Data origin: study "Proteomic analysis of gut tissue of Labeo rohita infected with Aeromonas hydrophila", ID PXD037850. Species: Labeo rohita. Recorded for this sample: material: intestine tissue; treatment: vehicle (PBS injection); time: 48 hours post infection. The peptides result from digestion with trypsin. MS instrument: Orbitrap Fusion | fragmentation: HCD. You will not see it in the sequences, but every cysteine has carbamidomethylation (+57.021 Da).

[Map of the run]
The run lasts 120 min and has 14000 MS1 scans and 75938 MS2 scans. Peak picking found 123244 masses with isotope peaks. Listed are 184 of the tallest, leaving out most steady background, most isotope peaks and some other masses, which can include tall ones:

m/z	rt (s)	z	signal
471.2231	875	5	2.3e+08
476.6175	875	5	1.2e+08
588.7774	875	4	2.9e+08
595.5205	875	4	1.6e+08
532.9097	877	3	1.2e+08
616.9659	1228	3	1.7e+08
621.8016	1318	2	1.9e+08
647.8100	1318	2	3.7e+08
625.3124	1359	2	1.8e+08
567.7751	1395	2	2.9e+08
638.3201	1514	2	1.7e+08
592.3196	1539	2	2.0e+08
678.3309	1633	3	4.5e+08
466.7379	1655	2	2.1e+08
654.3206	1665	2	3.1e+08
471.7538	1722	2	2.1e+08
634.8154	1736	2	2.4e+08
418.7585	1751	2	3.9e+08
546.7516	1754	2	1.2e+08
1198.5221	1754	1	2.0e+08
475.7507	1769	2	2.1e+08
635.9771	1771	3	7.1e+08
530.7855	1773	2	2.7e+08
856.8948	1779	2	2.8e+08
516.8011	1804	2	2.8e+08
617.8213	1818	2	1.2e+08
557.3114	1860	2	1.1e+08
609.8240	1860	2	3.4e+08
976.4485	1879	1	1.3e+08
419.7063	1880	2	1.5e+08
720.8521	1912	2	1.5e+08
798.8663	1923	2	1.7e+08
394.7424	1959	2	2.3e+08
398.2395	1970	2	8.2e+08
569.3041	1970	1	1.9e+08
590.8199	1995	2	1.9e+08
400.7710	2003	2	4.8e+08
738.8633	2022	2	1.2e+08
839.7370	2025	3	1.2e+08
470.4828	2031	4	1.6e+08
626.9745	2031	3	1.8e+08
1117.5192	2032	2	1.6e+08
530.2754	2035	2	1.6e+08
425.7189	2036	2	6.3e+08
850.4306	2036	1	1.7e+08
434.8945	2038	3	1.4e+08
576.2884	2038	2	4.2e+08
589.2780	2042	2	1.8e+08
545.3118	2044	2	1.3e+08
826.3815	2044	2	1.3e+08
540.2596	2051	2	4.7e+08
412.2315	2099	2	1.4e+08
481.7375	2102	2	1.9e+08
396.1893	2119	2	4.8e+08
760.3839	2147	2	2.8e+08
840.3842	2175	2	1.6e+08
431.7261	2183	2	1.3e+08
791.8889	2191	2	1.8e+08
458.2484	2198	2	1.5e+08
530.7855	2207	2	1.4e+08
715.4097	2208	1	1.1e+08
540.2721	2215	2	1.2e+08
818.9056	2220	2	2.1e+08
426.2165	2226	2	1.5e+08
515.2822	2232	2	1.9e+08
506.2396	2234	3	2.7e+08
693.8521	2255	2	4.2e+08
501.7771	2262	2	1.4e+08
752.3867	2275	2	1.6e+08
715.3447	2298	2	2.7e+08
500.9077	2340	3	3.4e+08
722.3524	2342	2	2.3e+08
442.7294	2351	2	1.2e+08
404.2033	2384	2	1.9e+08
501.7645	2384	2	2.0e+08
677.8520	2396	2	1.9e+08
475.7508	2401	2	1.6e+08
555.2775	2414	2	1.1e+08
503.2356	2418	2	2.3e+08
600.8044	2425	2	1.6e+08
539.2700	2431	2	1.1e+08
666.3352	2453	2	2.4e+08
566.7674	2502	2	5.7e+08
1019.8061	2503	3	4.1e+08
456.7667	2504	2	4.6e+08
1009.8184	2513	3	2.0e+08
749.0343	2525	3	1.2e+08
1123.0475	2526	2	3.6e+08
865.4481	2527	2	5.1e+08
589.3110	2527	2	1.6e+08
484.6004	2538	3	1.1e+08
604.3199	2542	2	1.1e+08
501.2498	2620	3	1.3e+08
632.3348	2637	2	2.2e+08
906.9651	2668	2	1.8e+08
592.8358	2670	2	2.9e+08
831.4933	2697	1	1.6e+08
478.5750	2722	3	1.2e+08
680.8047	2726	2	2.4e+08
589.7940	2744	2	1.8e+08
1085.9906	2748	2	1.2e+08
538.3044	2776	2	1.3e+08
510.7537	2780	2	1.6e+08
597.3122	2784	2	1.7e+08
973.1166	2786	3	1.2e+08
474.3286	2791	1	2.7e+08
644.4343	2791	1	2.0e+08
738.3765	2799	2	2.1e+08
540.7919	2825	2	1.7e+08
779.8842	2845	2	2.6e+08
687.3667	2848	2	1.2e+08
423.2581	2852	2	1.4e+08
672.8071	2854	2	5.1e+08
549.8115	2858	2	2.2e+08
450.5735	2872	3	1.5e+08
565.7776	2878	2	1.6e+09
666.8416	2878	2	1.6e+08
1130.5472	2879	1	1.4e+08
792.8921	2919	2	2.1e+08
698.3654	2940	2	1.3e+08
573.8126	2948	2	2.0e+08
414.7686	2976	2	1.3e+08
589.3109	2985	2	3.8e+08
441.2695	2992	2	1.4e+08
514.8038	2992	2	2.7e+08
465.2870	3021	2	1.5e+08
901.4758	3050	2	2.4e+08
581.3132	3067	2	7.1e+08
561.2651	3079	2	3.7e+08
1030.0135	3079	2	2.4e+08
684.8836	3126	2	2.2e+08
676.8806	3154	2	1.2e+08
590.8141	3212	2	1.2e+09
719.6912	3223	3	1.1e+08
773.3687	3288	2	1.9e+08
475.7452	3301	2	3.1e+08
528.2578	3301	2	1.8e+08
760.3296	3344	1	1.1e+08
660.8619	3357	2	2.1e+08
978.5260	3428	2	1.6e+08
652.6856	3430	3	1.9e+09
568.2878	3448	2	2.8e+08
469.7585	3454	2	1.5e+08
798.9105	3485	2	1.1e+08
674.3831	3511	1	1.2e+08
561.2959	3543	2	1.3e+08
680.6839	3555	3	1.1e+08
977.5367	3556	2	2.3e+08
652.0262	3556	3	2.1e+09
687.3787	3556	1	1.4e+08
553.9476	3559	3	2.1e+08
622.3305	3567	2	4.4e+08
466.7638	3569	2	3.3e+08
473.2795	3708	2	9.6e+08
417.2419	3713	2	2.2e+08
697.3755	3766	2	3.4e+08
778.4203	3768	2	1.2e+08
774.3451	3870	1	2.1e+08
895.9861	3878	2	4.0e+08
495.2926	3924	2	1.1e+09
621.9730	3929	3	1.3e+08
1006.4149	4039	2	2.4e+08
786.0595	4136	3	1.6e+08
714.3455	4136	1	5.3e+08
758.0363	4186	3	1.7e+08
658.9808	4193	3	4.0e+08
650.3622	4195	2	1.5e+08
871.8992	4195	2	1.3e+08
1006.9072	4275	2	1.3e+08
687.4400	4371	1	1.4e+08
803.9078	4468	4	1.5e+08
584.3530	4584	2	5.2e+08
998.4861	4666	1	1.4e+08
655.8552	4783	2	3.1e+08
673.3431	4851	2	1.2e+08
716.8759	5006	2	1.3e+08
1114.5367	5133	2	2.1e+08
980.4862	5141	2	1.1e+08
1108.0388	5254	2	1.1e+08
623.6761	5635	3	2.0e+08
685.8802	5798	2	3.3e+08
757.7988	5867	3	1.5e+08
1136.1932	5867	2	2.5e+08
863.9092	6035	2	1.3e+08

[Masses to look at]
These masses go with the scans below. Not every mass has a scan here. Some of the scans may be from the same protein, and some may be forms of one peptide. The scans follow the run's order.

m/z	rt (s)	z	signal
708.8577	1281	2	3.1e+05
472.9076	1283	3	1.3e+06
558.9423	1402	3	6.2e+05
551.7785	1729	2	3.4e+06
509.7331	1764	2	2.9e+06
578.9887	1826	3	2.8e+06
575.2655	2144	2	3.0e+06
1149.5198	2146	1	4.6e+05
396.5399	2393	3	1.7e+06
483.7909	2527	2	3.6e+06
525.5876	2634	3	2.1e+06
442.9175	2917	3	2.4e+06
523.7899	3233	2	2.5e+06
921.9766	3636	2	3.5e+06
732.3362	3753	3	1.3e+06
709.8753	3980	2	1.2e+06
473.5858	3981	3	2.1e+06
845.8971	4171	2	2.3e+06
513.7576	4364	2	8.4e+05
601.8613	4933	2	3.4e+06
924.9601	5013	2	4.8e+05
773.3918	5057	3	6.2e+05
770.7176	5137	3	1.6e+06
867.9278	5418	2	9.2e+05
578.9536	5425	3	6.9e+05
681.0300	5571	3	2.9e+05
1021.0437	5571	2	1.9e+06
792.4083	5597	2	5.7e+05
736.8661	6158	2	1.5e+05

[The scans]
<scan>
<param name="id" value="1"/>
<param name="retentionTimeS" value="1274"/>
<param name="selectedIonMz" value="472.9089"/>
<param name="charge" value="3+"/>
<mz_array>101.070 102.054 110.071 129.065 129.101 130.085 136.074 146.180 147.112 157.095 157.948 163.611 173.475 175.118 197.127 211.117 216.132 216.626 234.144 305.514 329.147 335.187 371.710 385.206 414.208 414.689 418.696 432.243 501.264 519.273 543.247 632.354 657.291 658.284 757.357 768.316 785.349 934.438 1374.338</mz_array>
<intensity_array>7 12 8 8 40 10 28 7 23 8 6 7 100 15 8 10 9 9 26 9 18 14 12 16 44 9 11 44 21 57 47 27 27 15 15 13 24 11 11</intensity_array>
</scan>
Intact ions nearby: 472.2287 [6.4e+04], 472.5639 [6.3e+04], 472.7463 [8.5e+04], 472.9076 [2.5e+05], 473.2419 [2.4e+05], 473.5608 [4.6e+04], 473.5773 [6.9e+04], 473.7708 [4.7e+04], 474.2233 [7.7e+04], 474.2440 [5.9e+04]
Best candidate: ARADENQLSPTSK
Probability correct: 0.99
From: Plectin (H4Q32_024422, A0ABQ8LYS5)
Identified fragments:
101.070,Q immonium
102.054,E immonium
129.101,y1-H2O
130.085,y1-NH3
147.112,y1
211.117,b2-NH3
216.132,y2-H2O
216.626,y4 2+
234.144,y2
329.147,b6 2+
335.187,y3
371.710,y7-H2O 2+
414.208,b4
432.243,y4
501.264,y5-H2O
519.273,y5
543.247,b5
632.354,y6
657.291,b6
757.357,a7
768.316,b7-NH3
785.349,b7

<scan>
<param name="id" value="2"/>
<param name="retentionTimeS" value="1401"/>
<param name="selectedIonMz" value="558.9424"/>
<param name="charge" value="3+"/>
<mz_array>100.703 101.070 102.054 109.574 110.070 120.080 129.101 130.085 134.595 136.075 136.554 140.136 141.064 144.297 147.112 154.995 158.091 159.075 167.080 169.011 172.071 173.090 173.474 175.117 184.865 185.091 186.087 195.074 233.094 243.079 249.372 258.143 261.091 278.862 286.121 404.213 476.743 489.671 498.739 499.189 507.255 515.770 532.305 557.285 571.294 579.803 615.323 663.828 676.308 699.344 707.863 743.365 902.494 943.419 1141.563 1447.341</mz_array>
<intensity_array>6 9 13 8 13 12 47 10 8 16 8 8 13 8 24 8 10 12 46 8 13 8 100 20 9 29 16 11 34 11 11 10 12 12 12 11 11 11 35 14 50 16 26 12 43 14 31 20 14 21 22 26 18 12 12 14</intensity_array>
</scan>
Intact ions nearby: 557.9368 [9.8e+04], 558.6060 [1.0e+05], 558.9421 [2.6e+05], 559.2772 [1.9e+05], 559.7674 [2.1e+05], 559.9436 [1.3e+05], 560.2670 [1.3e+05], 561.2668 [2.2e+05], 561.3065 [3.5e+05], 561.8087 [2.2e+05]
Best candidate: EMANAQQEQIKQEK
Probability correct: 0.99
From: a variant or close relative of Plectin (H4Q32_024422, A0ABQ8LYS5)
Identified fragments:
101.070,Q immonium
102.054,a1
129.101,y1-H2O
130.085,y1-NH3
147.112,y1
233.094,a2
243.079,b2-H2O
258.143,y2-H2O
261.091,b2
404.213,y3
499.189,b5-H2O
507.255,y8-NH3 2+
515.770,y8 2+
532.305,y4
571.294,y9-NH3 2+
579.803,y9 2+
615.323,y10 2+
663.828,y11-NH3 2+
699.344,y12-NH3 2+
707.863,y12 2+
902.494,y7
1141.563,y9-NH3

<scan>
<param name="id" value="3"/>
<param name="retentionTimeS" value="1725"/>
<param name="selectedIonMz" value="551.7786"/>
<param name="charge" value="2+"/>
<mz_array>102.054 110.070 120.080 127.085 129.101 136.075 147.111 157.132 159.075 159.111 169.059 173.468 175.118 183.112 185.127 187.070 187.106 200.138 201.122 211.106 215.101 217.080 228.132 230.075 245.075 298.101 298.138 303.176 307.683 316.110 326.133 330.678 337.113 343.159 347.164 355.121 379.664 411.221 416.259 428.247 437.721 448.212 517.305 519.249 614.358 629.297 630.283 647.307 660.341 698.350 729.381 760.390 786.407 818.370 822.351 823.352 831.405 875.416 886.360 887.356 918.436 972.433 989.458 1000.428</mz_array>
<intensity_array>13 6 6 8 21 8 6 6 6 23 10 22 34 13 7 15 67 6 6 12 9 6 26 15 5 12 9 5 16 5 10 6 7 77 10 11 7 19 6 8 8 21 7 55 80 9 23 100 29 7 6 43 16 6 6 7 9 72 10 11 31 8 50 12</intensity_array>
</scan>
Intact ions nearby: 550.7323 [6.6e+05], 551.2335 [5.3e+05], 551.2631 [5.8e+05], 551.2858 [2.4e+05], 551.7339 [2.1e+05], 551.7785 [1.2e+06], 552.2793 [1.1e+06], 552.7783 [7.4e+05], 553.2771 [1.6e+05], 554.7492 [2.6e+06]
Best candidate: INDIQATGDR
Probability correct: 0.99
From: Plectin (H4Q32_024422, A0ABQ8LYS5)
Identified fragments:
159.075,internal TG
175.118,y1
200.138,a2
211.106,b2-NH3
228.132,b2
230.075,internal ND
326.133,b3-NH3
343.159,b3
347.164,y3
448.212,y4
519.249,y5
629.297,y6-H2O
630.283,y6-NH3
647.307,y6
760.390,y7
875.416,y8
972.433,y9-NH3
989.458,y9
Further peaks fit a co-eluting peptide: EGEGDPTLQR (2+), giving b2 187.070, y2 303.176, b3 316.110, y3 416.259, y4 517.305, y5 614.358, y6 729.381, y7 786.407

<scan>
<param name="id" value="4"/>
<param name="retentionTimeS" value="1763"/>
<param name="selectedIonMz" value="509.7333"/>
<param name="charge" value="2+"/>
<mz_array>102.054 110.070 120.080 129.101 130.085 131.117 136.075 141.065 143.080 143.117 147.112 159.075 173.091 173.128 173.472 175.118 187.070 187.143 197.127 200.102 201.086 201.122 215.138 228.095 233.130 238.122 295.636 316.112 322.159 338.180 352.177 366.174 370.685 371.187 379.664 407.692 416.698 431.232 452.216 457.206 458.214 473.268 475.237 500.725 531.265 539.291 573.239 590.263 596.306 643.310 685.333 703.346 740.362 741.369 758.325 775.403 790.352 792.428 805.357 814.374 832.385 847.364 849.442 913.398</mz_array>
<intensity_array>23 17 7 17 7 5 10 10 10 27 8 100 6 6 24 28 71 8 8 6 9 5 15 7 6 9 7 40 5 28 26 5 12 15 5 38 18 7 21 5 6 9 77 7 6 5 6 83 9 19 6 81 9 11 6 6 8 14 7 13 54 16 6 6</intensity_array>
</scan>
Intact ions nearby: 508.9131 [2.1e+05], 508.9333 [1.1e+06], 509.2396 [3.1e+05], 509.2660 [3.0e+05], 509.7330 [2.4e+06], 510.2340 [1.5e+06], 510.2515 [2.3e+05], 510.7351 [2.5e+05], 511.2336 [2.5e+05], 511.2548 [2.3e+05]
Best candidate: DAELDHYR
Probability correct: 0.99
From: Plectin (H4Q32_024422, A0ABQ8LYS5)
Identified fragments:
102.054,E immonium
110.070,H immonium
136.075,Y immonium
159.075,a2
173.091,internal AE-CO
175.118,y1
187.070,b2
201.086,internal AE
295.636,y4 2+
316.112,b3
338.180,y2
352.177,y5 2+
366.174,internal LDH
407.692,y6-H2O 2+
416.698,y6 2+
452.216,y7 2+
458.214,y3-NH3
475.237,y3
500.725,parent-H2O 2+
573.239,y4-NH3
590.263,y4
685.333,y5-H2O
703.346,y5
814.374,y6-H2O
832.385,y6

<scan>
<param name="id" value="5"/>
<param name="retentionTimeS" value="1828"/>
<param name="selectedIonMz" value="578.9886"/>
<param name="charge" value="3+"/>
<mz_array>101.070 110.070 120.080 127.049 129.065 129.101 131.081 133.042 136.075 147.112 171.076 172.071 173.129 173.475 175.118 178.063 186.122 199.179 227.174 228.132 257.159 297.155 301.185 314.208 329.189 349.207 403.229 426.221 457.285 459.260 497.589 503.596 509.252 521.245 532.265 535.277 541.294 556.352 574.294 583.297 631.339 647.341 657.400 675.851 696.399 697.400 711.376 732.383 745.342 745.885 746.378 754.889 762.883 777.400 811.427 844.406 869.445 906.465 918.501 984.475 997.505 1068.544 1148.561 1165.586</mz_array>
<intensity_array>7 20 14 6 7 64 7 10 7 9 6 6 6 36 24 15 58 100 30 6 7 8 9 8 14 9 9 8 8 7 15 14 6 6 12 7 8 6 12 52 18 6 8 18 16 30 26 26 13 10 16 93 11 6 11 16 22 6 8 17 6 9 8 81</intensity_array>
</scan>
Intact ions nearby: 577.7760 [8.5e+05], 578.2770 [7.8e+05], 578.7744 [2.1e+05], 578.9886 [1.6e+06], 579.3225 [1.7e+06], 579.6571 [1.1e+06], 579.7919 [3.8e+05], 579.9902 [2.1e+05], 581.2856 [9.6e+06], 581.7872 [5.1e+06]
Best candidate: LLSAGKPAQHTVEVER
Probability correct: 0.99
From: Plectin (H4Q32_024422, A0ABQ8LYS5)
Identified fragments:
101.070,Q immonium
110.070,H immonium
129.065,internal AG
175.118,y1
186.122,internal GK
199.179,a2
227.174,b2
257.159,internal AGK
297.155,internal PAQ
314.208,b3
403.229,y3
426.221,y7-H2O 2+
503.596,y14 3+
532.265,y4
574.294,y10-H2O 2+
583.297,y10 2+
631.339,y5
647.341,y11 2+
675.851,y12 2+
711.376,y13 2+
732.383,y6
745.885,y14-H2O 2+
746.378,y14-NH3 2+
754.889,y14 2+
811.427,y15 2+
869.445,y7
997.505,y8
1068.544,y9
1148.561,y10-NH3
1165.586,y10

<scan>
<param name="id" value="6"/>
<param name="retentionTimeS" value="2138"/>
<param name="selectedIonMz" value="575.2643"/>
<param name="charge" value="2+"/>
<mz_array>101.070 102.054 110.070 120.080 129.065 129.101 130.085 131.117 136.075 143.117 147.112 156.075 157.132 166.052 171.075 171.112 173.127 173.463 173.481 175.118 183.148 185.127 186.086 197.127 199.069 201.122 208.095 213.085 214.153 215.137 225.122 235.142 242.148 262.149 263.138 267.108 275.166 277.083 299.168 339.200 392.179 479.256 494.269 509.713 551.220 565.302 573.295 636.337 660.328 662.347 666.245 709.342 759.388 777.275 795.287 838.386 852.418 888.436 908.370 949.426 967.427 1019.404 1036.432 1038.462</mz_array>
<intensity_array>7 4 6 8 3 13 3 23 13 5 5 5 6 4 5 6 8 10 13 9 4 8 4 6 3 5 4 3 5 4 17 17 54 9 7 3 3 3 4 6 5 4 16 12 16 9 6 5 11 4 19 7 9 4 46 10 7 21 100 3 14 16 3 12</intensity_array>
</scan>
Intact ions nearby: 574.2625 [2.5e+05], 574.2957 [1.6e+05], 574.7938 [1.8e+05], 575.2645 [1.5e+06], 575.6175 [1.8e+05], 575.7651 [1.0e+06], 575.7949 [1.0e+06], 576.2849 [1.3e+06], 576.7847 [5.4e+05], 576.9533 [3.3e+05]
Best candidate: LQIEDCESR
Probability correct: 0.99
From: Plectin (H4Q32_024422, A0ABQ8LYS5)
Identified fragments:
101.070,Q immonium
102.054,E immonium
175.118,y1
214.153,a2
225.122,b2-NH3
242.148,b2
262.149,y2
267.108,y4-H2O 2+
509.713,y8-H2O 2+
551.220,y4
666.245,y5
777.275,y6-H2O
795.287,y6
908.370,y7
1019.404,y8-NH3
1036.432,y8

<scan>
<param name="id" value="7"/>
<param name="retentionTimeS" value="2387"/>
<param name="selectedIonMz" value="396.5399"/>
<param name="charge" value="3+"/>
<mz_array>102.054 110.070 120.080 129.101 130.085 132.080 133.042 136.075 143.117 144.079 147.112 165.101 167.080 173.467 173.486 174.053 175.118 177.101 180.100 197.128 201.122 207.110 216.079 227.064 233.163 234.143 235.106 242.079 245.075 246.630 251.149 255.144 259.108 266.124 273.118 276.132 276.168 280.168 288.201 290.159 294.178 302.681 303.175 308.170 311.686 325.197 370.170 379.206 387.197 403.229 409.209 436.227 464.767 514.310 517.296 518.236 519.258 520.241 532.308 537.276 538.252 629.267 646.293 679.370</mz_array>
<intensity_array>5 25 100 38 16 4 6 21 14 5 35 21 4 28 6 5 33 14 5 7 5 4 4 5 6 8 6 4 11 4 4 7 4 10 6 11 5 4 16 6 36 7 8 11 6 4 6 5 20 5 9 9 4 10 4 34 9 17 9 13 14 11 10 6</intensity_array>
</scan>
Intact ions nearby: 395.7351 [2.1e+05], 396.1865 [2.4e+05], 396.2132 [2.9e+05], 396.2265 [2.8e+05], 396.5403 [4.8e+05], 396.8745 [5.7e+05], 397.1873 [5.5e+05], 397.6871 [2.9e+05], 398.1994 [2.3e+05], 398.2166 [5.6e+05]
Best candidate: GLHQTIEDFK
Probability correct: 0.99
From: Plectin (H4Q32_024422, A0ABQ8LYS5)
Identified fragments:
102.054,E immonium
110.070,H immonium
120.080,F immonium
129.101,y1-H2O
130.085,y1-NH3
143.117,a2
147.112,y1
276.168,y2-H2O
290.159,b3-H2O
294.178,y2
308.170,b3
379.206,internal LHQ
409.209,y3
436.227,b4
519.258,b5-H2O
520.241,b5-NH3
537.276,b5
538.252,y4

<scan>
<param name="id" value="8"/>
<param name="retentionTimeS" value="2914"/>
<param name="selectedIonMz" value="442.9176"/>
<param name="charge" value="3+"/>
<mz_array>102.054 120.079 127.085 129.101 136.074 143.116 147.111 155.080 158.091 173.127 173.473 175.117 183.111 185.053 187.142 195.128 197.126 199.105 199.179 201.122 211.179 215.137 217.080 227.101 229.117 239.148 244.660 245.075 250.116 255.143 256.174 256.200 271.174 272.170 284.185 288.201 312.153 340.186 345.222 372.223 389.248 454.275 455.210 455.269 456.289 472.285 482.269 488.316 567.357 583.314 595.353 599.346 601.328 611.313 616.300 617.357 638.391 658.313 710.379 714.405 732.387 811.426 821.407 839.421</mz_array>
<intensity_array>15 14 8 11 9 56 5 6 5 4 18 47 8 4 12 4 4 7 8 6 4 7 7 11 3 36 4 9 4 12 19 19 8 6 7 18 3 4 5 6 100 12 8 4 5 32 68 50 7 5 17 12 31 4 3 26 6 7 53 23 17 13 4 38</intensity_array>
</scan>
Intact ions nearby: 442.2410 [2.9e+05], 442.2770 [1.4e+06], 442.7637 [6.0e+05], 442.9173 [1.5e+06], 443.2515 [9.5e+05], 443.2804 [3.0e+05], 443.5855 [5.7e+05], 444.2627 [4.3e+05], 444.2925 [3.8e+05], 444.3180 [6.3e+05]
Best candidate: VRPELDEVTLR
Probability correct: 0.99
From: Plectin (H4Q32_024422, A0ABQ8LYS5)
Identified fragments:
102.054,E immonium
120.079,b2-NH3 2+
158.091,y1-NH3
173.127,internal VT-CO
175.117,y1
183.111,internal VT-H2O
187.142,internal TL-CO
195.128,y3 2+
197.126,internal TL-H2O
199.105,internal PE-CO
201.122,internal VT
215.137,internal TL
217.080,internal DE-CO
227.101,internal PE
229.117,internal LD
239.148,b2-NH3
244.660,y4 2+
245.075,internal DE
256.174,b2
271.174,y2-NH3
288.201,y2
340.186,internal PEL
372.223,y3-NH3
389.248,y3
454.275,a4
455.210,internal PELD
482.269,b4
488.316,y4
567.357,a5
595.353,b5
599.346,y5-H2O
617.357,y5
710.379,b6
732.387,y6
811.426,a7
821.407,b7-H2O
839.421,b7

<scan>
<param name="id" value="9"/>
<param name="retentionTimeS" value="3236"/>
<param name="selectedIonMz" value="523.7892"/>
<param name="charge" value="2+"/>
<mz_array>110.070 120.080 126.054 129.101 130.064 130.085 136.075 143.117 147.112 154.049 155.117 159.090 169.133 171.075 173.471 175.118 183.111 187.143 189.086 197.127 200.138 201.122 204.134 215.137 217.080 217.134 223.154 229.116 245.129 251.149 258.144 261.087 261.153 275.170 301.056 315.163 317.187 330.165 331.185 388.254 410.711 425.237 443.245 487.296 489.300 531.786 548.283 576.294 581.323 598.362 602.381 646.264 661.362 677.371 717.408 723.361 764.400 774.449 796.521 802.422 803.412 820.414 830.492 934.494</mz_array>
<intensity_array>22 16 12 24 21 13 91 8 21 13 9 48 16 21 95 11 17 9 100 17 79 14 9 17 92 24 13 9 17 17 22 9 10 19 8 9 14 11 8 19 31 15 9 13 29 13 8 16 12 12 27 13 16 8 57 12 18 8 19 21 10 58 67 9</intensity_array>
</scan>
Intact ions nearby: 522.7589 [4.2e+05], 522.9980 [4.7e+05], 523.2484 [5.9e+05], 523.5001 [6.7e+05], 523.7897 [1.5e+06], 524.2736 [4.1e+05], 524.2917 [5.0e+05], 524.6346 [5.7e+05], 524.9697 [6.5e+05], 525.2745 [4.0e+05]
Best candidate: SELDITLQK
Probability correct: 0.99
From: Plectin (H4Q32_024422, A0ABQ8LYS5)
Identified fragments:
129.101,y1-H2O
130.085,y1-NH3
147.112,y1
189.086,a2
217.080,b2
258.144,y2-NH3
275.170,y2
330.165,b3
388.254,y3
443.245,internal LDIT
489.300,y4
602.381,y5
717.408,y6
830.492,y7

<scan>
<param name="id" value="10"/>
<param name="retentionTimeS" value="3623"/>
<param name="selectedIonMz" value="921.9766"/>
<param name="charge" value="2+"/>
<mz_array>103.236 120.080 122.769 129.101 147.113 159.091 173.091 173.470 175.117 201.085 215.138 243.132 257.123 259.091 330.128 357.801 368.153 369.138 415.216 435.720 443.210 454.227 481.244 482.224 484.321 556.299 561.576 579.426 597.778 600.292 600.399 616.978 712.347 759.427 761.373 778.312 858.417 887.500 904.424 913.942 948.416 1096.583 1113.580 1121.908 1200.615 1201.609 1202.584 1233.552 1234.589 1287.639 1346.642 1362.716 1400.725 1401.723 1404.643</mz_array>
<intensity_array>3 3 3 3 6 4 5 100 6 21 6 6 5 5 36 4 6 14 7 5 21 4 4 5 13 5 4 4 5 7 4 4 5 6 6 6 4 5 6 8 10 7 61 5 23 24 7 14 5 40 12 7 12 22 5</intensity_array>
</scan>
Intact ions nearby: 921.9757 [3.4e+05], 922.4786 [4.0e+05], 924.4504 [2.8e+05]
Best candidate: AEEILSSPEQSSTPVLR
Probability correct: 0.99
From: Plectin (H4Q32_024422, A0ABQ8LYS5)
Identified fragments:
173.091,a2
175.117,y1
201.085,b2
215.138,internal EI-CO
243.132,internal EI
259.091,internal EE
330.128,b3
415.216,a4
443.210,b4
484.321,y4
556.299,b5
712.347,b7-H2O
759.427,y7
1113.580,y10
1200.615,y11
1201.609,y11 isotope
1287.639,y12
1400.725,y13

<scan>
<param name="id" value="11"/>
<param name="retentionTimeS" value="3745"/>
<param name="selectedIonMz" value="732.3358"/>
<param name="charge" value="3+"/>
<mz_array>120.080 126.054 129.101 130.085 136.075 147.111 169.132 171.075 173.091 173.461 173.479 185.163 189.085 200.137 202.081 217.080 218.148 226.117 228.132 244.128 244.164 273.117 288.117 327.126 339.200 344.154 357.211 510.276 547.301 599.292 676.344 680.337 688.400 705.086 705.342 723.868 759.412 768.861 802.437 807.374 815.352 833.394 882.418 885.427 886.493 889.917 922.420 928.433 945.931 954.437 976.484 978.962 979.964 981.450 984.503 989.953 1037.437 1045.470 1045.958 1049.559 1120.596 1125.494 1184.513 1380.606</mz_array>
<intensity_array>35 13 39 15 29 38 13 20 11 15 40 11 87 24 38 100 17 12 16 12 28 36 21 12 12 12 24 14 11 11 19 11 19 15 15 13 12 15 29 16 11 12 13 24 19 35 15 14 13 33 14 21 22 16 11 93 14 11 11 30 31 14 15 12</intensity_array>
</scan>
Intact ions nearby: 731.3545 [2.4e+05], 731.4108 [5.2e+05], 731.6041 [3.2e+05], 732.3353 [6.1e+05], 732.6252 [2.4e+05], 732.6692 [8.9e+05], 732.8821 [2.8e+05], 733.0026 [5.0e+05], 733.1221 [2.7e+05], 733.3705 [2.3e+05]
Best candidate: SEAENQRPVFDDMESELAK
Probability correct: 0.99
From: Plectin (H4Q32_024422, A0ABQ8LYS5)
Identified fragments:
120.080,F immonium
129.101,y1-H2O
130.085,y1-NH3
147.111,y1
189.085,a2
200.137,y2-H2O
217.080,b2
218.148,y2
288.117,b3
547.301,y5
676.344,y6
768.861,y13 2+
815.352,b7
889.917,y15 2+
945.931,y16-NH3 2+
954.437,y16 2+
981.450,y17-NH3 2+
989.953,y17 2+
1037.437,y9
1045.470,y18-H2O 2+
1045.958,y18-NH3 2+
1184.513,y10

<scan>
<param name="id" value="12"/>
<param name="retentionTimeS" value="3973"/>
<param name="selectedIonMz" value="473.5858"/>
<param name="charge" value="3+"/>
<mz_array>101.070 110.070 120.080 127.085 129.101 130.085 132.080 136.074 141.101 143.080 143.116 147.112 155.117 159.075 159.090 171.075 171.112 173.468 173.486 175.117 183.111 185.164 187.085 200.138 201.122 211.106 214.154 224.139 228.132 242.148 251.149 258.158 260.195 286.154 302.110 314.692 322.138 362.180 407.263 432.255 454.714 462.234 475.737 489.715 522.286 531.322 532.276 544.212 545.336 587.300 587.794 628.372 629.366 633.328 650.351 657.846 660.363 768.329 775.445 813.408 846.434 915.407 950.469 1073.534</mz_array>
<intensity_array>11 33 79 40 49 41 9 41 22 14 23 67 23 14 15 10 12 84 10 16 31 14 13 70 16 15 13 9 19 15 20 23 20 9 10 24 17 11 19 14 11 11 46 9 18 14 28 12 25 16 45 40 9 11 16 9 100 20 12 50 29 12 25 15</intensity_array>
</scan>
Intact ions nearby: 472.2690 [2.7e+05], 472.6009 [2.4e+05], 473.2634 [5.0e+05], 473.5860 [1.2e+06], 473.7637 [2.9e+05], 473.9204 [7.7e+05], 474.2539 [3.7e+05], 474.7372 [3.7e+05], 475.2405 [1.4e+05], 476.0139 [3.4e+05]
Best candidate: NLQLHYQDFLK
Probability correct: 0.99
From: Plectin (H4Q32_024422, A0ABQ8LYS5)
Identified fragments:
101.070,Q immonium
110.070,H immonium
120.080,F immonium
129.101,y1-H2O
130.085,y1-NH3
136.074,Y immonium
147.112,y1
200.138,a2
211.106,b2-NH3
214.154,internal LQ-CO
228.132,b2
242.148,internal LQ
251.149,internal LH
260.195,y2
407.263,y3
475.737,y7 2+
522.286,y4
532.276,y8 2+
544.212,internal HYQD
587.300,y9-H2O 2+
587.794,y9-NH3 2+
650.351,y5
813.408,y6
950.469,y7

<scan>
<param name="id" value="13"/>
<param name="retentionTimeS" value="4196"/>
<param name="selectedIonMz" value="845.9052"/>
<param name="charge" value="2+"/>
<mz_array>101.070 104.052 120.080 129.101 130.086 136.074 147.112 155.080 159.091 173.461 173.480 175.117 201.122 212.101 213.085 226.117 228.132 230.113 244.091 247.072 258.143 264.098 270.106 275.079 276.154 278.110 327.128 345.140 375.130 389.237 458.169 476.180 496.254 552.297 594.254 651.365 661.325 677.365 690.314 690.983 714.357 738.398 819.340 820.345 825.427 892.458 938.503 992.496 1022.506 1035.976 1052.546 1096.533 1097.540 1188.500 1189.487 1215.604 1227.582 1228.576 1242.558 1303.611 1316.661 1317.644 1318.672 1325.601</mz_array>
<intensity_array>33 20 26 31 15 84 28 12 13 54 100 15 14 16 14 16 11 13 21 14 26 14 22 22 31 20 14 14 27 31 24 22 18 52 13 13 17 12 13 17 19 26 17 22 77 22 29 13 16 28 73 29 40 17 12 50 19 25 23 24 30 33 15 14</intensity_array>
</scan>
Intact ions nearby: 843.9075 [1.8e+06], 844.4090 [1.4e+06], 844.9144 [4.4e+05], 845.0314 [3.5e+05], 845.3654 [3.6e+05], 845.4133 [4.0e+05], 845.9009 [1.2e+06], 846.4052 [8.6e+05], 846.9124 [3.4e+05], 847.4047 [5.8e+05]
Best candidate: MDQTYNLSSVYLEK
Probability correct: 0.99
From: Plectin (H4Q32_024422, A0ABQ8LYS5)
Identified fragments:
101.070,Q immonium
104.052,M immonium
129.101,y1-H2O
130.086,y1-NH3
136.074,Y immonium
147.112,y1
201.122,internal LS
212.101,internal QT-H2O
228.132,internal NL
230.113,internal QT
244.091,internal DQ
247.072,b2
258.143,y2-H2O
276.154,y2
278.110,internal YN
327.128,internal DQT-H2O
345.140,internal DQT
375.130,b3
389.237,y3
458.169,b4-H2O
476.180,b4
552.297,y4
651.365,y5
714.357,y12-NH3 2+
738.398,y6
825.427,y7
938.503,y8
1052.546,y9
1215.604,y10
1316.661,y11

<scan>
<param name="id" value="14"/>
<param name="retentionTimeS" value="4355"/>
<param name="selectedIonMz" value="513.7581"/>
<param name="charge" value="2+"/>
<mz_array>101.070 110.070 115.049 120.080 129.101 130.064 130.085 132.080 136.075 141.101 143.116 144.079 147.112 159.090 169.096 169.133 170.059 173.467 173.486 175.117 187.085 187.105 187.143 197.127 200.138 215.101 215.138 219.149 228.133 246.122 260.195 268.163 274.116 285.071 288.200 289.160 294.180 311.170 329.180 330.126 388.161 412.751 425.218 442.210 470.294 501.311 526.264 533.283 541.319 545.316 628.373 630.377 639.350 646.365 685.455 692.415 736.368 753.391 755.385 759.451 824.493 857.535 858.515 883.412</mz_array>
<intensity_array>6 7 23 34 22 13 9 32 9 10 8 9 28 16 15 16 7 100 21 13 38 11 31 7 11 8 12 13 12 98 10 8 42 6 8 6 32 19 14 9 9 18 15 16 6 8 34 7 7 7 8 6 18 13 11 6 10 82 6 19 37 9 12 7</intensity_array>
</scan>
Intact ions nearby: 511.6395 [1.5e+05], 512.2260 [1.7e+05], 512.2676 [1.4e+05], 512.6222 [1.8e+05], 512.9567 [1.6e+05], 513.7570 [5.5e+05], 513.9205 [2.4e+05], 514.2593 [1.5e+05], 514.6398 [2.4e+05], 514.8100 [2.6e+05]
Best candidate: SWNITMFK
Probability correct: 0.99
From: Plectin (H4Q32_024422, A0ABQ8LYS5)
Identified fragments:
120.080,F immonium
129.101,y1-H2O
130.085,y1-NH3
147.112,y1
159.090,W immonium
246.122,a2
274.116,b2
294.180,y2
311.170,y5-H2O 2+
329.180,internal NIT
388.161,b3
425.218,y3
526.264,y4
639.350,y5
736.368,y6-NH3
753.391,y6

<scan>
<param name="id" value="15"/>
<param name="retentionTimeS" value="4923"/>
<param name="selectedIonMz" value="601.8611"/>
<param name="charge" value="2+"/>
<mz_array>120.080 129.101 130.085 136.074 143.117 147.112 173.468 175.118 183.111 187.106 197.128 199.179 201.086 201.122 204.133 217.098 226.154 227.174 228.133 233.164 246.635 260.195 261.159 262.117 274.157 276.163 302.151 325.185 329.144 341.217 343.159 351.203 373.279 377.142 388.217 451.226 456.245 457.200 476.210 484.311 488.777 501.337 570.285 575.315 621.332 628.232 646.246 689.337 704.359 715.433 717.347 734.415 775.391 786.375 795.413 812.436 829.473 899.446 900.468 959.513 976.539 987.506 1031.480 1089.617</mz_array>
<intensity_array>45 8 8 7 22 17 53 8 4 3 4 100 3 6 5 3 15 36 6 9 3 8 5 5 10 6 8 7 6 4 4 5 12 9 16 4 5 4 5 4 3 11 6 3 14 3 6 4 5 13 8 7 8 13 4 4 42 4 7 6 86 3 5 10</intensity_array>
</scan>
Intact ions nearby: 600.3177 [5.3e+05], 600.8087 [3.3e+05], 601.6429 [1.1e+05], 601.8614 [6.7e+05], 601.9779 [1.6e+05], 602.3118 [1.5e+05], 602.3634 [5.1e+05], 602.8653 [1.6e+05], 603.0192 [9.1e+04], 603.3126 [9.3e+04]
Best candidate: LLFNDVQLLK
Probability correct: 0.99
From: Plectin (H4Q32_024422, A0ABQ8LYS5)
Identified fragments:
120.080,F immonium
129.101,y1-H2O
130.085,y1-NH3
147.112,y1
199.179,a2
227.174,b2
228.133,internal VQ
233.164,internal LF-CO
260.195,y2
261.159,internal LF
262.117,internal FN
329.144,internal NDV
341.217,internal VQL
343.159,internal DVQ
373.279,y3
377.142,internal FND
456.245,internal DVQL
457.200,internal NDVQ
476.210,internal FNDV
484.311,y4-NH3
488.777,y8 2+
501.337,y4
715.433,y6
829.473,y7
959.513,y8-NH3
976.539,y8
1089.617,y9

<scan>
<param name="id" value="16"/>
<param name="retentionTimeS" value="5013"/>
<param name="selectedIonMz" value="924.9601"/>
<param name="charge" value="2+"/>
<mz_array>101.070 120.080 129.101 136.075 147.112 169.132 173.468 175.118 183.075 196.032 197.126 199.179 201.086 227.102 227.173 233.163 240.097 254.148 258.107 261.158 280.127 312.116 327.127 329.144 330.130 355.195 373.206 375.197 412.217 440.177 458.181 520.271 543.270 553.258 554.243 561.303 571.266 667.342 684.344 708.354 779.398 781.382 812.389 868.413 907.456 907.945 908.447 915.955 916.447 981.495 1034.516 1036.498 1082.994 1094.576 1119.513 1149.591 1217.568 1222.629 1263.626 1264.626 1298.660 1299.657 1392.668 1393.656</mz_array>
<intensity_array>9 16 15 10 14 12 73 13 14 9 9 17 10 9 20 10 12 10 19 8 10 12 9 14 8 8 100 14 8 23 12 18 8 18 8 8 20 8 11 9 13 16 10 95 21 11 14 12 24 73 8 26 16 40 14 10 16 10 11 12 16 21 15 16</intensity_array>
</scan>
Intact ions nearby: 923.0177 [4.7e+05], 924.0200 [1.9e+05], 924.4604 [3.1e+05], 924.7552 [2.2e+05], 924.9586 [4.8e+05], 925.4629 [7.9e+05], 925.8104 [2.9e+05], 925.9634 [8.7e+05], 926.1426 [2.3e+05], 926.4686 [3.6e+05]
Best candidate: QTNLENLEQAFSVAER
Probability correct: 0.99
From: Plectin (H4Q32_024422, A0ABQ8LYS5)
Identified fragments:
101.070,a1
120.080,F immonium
175.118,y1
327.127,b3-NH3
375.197,y3
561.303,y5
708.354,y6
779.398,y7
907.456,y8
915.955,parent-H2O 2+
916.447,parent-NH3 2+
1036.498,y9
1149.591,y10
1263.626,y11
1264.626,y11 isotope
1392.668,y12

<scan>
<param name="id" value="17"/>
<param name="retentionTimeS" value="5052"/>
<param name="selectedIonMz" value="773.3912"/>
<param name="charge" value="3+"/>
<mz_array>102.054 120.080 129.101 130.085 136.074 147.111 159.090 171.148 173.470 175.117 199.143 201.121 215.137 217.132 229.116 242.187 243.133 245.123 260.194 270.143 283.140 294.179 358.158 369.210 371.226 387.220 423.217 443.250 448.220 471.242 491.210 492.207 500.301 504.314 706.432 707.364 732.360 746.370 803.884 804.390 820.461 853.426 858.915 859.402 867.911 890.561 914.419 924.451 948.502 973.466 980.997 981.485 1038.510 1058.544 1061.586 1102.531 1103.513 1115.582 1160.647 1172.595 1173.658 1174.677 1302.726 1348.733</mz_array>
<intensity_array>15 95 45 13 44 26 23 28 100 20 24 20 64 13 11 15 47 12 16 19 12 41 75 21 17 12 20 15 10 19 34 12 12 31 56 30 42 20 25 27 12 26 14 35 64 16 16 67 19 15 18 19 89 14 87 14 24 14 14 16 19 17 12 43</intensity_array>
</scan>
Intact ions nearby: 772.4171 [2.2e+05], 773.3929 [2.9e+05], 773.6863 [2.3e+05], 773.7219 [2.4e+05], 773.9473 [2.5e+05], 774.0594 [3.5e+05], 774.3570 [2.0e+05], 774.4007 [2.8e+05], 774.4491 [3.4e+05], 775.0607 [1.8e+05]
Best candidate: LEDLLQDAVEEREQLNEFK
Probability correct: 0.99
From: Plectin (H4Q32_024422, A0ABQ8LYS5)
Identified fragments:
102.054,E immonium
120.080,F immonium
129.101,y1-H2O
130.085,y1-NH3
147.111,y1
215.137,a2
243.133,b2
294.179,y2
358.158,b3
423.217,y3
443.250,a4
471.242,b4
746.370,y12 2+
803.884,y13 2+
804.390,y13 2+ isotope
858.915,y14-H2O 2+
859.402,y14-NH3 2+
867.911,y14 2+
924.451,y15 2+
980.997,y16 2+
1038.510,y17 2+
Further peaks fit a co-eluting peptide: VVSTVLQLGNIEFK (2+), giving b2 199.143, b4 387.220, y6 707.364, y8 948.502, y9 1061.586, y12 1348.733

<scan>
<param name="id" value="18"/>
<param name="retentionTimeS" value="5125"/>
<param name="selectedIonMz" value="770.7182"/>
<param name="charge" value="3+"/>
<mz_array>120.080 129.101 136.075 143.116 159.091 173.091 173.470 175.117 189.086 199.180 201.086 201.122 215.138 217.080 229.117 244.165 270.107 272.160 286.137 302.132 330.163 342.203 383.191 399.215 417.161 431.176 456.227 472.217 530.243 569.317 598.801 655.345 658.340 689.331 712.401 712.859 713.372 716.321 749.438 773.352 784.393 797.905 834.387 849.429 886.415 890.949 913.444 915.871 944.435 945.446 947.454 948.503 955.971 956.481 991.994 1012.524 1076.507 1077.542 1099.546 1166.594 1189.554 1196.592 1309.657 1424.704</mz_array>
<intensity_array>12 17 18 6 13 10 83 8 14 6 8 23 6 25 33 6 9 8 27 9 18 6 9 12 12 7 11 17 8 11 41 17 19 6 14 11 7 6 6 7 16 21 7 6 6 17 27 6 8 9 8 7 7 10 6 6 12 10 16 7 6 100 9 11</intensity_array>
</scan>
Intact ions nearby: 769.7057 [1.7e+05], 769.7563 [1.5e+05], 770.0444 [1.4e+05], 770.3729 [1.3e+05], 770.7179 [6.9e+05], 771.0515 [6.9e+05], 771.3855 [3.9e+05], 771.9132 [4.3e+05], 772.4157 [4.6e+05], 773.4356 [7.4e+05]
Best candidate: IDTAEWGIDLPSVESQLGSHR
Probability correct: 0.99
From: Plectin (H4Q32_024422, A0ABQ8LYS5)
Identified fragments:
159.091,W immonium
173.091,internal TA
175.117,y1
189.086,internal DT-CO
201.086,internal AE
201.122,a2
217.080,internal DT
229.117,b2
286.137,internal GID
302.132,internal TAE
330.163,b3
342.203,internal IDL
383.191,b4-H2O
399.215,y3
417.161,internal DTAE
456.227,y4
472.217,internal WGID
530.243,b5
569.317,y5
598.801,y11 2+
655.345,y12 2+
712.859,y13 2+
716.321,b6
773.352,b7
784.393,y7
797.905,y15 2+
886.415,b8
890.949,y16 2+
913.444,y8
1012.524,y9
1099.546,y10
1196.592,y11
1309.657,y12
1424.704,y13

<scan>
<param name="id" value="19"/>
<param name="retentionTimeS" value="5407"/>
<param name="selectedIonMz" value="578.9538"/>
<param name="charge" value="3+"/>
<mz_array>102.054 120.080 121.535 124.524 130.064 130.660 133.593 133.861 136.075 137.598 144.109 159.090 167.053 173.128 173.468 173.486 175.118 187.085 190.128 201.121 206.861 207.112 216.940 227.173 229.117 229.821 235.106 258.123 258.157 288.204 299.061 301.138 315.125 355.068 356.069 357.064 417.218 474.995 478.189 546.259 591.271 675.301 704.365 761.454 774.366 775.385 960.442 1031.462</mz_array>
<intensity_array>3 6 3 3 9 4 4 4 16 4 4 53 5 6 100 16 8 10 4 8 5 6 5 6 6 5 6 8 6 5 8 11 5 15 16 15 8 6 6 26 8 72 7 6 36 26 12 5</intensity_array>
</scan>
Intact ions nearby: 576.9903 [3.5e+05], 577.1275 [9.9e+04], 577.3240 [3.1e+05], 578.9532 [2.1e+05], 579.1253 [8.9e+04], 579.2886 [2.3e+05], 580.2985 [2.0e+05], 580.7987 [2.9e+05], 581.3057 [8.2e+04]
Best candidate: YAQDLLAWVEENQR
Probability correct: 0.99
From: Plectin (H4Q32_024422, A0ABQ8LYS5)
Identified fragments:
102.054,E immonium
136.075,Y immonium
159.090,W immonium
175.118,y1
201.121,internal DL-CO
207.112,a2
227.173,internal LL
229.117,internal DL
235.106,b2
258.123,internal AW
315.125,internal AQD
417.218,y3
478.189,b4
546.259,y4
591.271,b5
675.301,y5
704.365,b6
774.366,y6
775.385,b7
960.442,y7

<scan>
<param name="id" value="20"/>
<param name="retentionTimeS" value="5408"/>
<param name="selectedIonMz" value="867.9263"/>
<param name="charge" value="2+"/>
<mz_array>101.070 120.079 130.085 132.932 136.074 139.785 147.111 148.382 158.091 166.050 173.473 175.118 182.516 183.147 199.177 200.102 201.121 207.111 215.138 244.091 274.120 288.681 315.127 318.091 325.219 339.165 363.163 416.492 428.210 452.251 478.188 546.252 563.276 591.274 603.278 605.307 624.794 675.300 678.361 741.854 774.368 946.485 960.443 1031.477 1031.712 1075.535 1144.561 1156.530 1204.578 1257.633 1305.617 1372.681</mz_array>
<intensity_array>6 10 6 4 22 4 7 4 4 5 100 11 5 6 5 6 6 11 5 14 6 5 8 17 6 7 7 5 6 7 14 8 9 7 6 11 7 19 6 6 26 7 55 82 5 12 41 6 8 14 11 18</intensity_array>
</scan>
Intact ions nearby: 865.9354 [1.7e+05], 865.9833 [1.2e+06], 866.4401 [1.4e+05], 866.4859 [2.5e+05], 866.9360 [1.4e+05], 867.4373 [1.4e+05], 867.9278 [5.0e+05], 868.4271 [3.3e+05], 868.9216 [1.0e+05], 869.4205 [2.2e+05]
The same neutral mass as scan 19, in a different charge state and at about the same time. Recurring here: that scan's b4, b5, y1, y4, y5, y6 and y7.
Best candidate: YAQDLLAWVEENQR
Probability correct: 0.99
From: Plectin (H4Q32_024422, A0ABQ8LYS5)
Identified fragments:
101.070,Q immonium
136.074,Y immonium
158.091,y1-NH3
175.118,y1
200.102,internal AQ
207.111,a2
244.091,internal QD
315.127,internal AQD
363.163,b3
428.210,internal AQDL
478.188,b4
546.252,y4
563.276,a5
591.274,b5
675.300,y5
741.854,y12-H2O 2+
774.368,y6
960.443,y7
1031.477,y8
1144.561,y9
1257.633,y10
1372.681,y11

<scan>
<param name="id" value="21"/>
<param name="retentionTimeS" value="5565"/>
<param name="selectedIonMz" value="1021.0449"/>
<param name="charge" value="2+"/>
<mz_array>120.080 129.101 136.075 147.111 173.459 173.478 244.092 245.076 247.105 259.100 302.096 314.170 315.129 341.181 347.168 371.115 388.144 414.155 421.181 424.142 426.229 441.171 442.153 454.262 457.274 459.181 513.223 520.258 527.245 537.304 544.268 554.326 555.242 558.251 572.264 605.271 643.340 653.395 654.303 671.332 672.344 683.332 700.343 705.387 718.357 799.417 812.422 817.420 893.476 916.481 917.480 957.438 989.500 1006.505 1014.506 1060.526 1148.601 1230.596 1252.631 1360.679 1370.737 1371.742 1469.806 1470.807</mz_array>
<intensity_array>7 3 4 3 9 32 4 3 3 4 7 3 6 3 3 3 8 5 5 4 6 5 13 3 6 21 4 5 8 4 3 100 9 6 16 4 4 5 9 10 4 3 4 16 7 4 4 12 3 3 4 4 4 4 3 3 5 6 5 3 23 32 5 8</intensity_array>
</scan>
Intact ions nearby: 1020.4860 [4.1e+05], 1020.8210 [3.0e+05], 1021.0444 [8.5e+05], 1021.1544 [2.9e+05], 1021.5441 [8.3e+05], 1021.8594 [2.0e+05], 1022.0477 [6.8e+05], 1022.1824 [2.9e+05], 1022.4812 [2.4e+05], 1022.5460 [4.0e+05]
Best candidate: SGNEAIVPSICFLVPPVNK
Probability correct: 0.99
From: Plectin (H4Q32_024422, A0ABQ8LYS5)
Identified fragments:
120.080,F immonium
129.101,y1-H2O
147.111,y1
244.092,internal NE
259.100,b3
314.170,internal EAI
315.129,internal NEA
371.115,b4-NH3
388.144,b4
441.171,b5-H2O
442.153,b5-NH3
457.274,y4
459.181,b5
520.258,internal CFLV
537.304,y5-NH3
544.268,a6
554.326,y5
555.242,b6-NH3
572.264,b6
605.271,internal PSICF
643.340,a7
653.395,y6
654.303,b7-NH3
671.332,b7
718.357,internal PSICFL
1370.737,y12
1371.742,y12 isotope
1469.806,y13
1470.807,y13 isotope

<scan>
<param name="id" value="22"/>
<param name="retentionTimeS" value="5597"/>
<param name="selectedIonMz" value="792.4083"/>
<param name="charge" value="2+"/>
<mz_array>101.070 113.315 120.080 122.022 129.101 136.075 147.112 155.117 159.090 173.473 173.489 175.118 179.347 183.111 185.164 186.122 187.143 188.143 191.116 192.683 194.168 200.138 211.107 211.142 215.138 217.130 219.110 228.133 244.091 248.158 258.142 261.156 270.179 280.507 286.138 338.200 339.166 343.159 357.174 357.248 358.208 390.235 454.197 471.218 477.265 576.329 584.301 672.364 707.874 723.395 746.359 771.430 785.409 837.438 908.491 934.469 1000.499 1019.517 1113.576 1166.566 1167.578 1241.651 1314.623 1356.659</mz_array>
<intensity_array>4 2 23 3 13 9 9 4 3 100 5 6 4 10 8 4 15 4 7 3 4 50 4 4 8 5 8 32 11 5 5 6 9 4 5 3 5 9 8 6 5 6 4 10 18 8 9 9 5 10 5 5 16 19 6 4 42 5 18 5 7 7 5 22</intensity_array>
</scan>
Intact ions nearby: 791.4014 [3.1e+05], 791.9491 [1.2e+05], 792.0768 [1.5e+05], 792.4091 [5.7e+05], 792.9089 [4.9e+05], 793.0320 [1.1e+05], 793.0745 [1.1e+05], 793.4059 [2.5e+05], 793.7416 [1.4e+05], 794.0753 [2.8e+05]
Best candidate: NLDQLYNFVSAATK
Probability correct: 0.99
From: Plectin (H4Q32_024422, A0ABQ8LYS5)
Identified fragments:
101.070,Q immonium
120.080,F immonium
129.101,y1-H2O
136.075,Y immonium
147.112,y1
200.138,a2
211.107,b2-NH3
228.133,b2
244.091,internal DQ
248.158,y2
258.142,internal VSA
343.159,b3
357.174,internal LDQ
390.235,y4
454.197,b4-NH3
471.218,b4
477.265,y5
576.329,y6
584.301,b5
723.395,y7
837.438,y8
1000.499,y9
1113.576,y10
1241.651,y11
1356.659,y12

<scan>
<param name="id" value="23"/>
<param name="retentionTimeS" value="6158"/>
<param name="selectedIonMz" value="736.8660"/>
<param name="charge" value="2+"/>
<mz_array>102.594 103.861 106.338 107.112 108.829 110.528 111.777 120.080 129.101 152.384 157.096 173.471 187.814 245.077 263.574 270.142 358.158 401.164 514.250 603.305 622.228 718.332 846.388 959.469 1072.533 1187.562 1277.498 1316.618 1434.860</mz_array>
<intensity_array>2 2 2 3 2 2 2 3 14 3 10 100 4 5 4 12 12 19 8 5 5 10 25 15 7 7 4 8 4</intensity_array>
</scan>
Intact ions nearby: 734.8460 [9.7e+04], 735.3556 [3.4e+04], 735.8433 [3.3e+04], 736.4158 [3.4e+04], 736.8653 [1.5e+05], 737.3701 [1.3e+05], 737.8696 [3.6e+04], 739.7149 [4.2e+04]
Best candidate: (carb)-LEDLLQDAVEER
Probability correct: 0.90
From: Plectin (H4Q32_024422, A0ABQ8LYS5)
Identified fragments:
129.101,a1
157.096,b1
358.158,internal EDL
401.164,b3
514.250,b4
603.305,y5
718.332,y6
846.388,y7
959.469,y8
1316.618,y11

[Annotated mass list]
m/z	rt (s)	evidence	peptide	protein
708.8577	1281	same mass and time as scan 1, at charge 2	ARADENQLSPTSK	Plectin (A0ABQ8LYS5)
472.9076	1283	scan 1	ARADENQLSPTSK	Plectin (A0ABQ8LYS5)
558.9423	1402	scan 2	EMANAQQEQIKQEK	a variant or close relative of Plectin (A0ABQ8LYS5)
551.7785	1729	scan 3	INDIQATGDR	Plectin (A0ABQ8LYS5)
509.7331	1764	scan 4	DAELDHYR	Plectin (A0ABQ8LYS5)
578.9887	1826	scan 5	LLSAGKPAQHTVEVER	Plectin (A0ABQ8LYS5)
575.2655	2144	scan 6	LQIEDCESR	Plectin (A0ABQ8LYS5)
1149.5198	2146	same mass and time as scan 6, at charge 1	LQIEDCESR	Plectin (A0ABQ8LYS5)
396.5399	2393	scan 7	GLHQTIEDFK	Plectin (A0ABQ8LYS5)
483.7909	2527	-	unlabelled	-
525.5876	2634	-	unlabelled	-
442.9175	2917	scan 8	VRPELDEVTLR	Plectin (A0ABQ8LYS5)
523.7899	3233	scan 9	SELDITLQK	Plectin (A0ABQ8LYS5)
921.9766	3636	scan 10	AEEILSSPEQSSTPVLR	Plectin (A0ABQ8LYS5)
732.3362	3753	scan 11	SEAENQRPVFDDMESELAK	Plectin (A0ABQ8LYS5)
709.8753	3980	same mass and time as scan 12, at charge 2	NLQLHYQDFLK	Plectin (A0ABQ8LYS5)
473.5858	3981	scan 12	NLQLHYQDFLK	Plectin (A0ABQ8LYS5)
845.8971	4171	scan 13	MDQTYNLSSVYLEK	Plectin (A0ABQ8LYS5)
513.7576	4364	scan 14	SWNITMFK	Plectin (A0ABQ8LYS5)
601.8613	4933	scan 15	LLFNDVQLLK	Plectin (A0ABQ8LYS5)
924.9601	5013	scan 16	QTNLENLEQAFSVAER	Plectin (A0ABQ8LYS5)
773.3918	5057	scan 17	LEDLLQDAVEEREQLNEFK	Plectin (A0ABQ8LYS5)
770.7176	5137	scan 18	IDTAEWGIDLPSVESQLGSHR	Plectin (A0ABQ8LYS5)
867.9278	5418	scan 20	YAQDLLAWVEENQR	Plectin (A0ABQ8LYS5)
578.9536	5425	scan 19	YAQDLLAWVEENQR	Plectin (A0ABQ8LYS5)
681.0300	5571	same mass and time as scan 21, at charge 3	SGNEAIVPSICFLVPPVNK	Plectin (A0ABQ8LYS5)
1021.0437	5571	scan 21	SGNEAIVPSICFLVPPVNK	Plectin (A0ABQ8LYS5)
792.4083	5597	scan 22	NLDQLYNFVSAATK	Plectin (A0ABQ8LYS5)
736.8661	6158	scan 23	(carb)-LEDLLQDAVEER	Plectin (A0ABQ8LYS5)

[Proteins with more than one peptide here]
- Scans 1, 2, 3, 4, 5, 6, 7, 8, 9, 10, 11, 12, 13, 14, 15, 16, 17, 18, 19, 20, 21, 22 and 23: 22 peptides of Plectin (H4Q32_024422, A0ABQ8LYS5) or of its close relatives.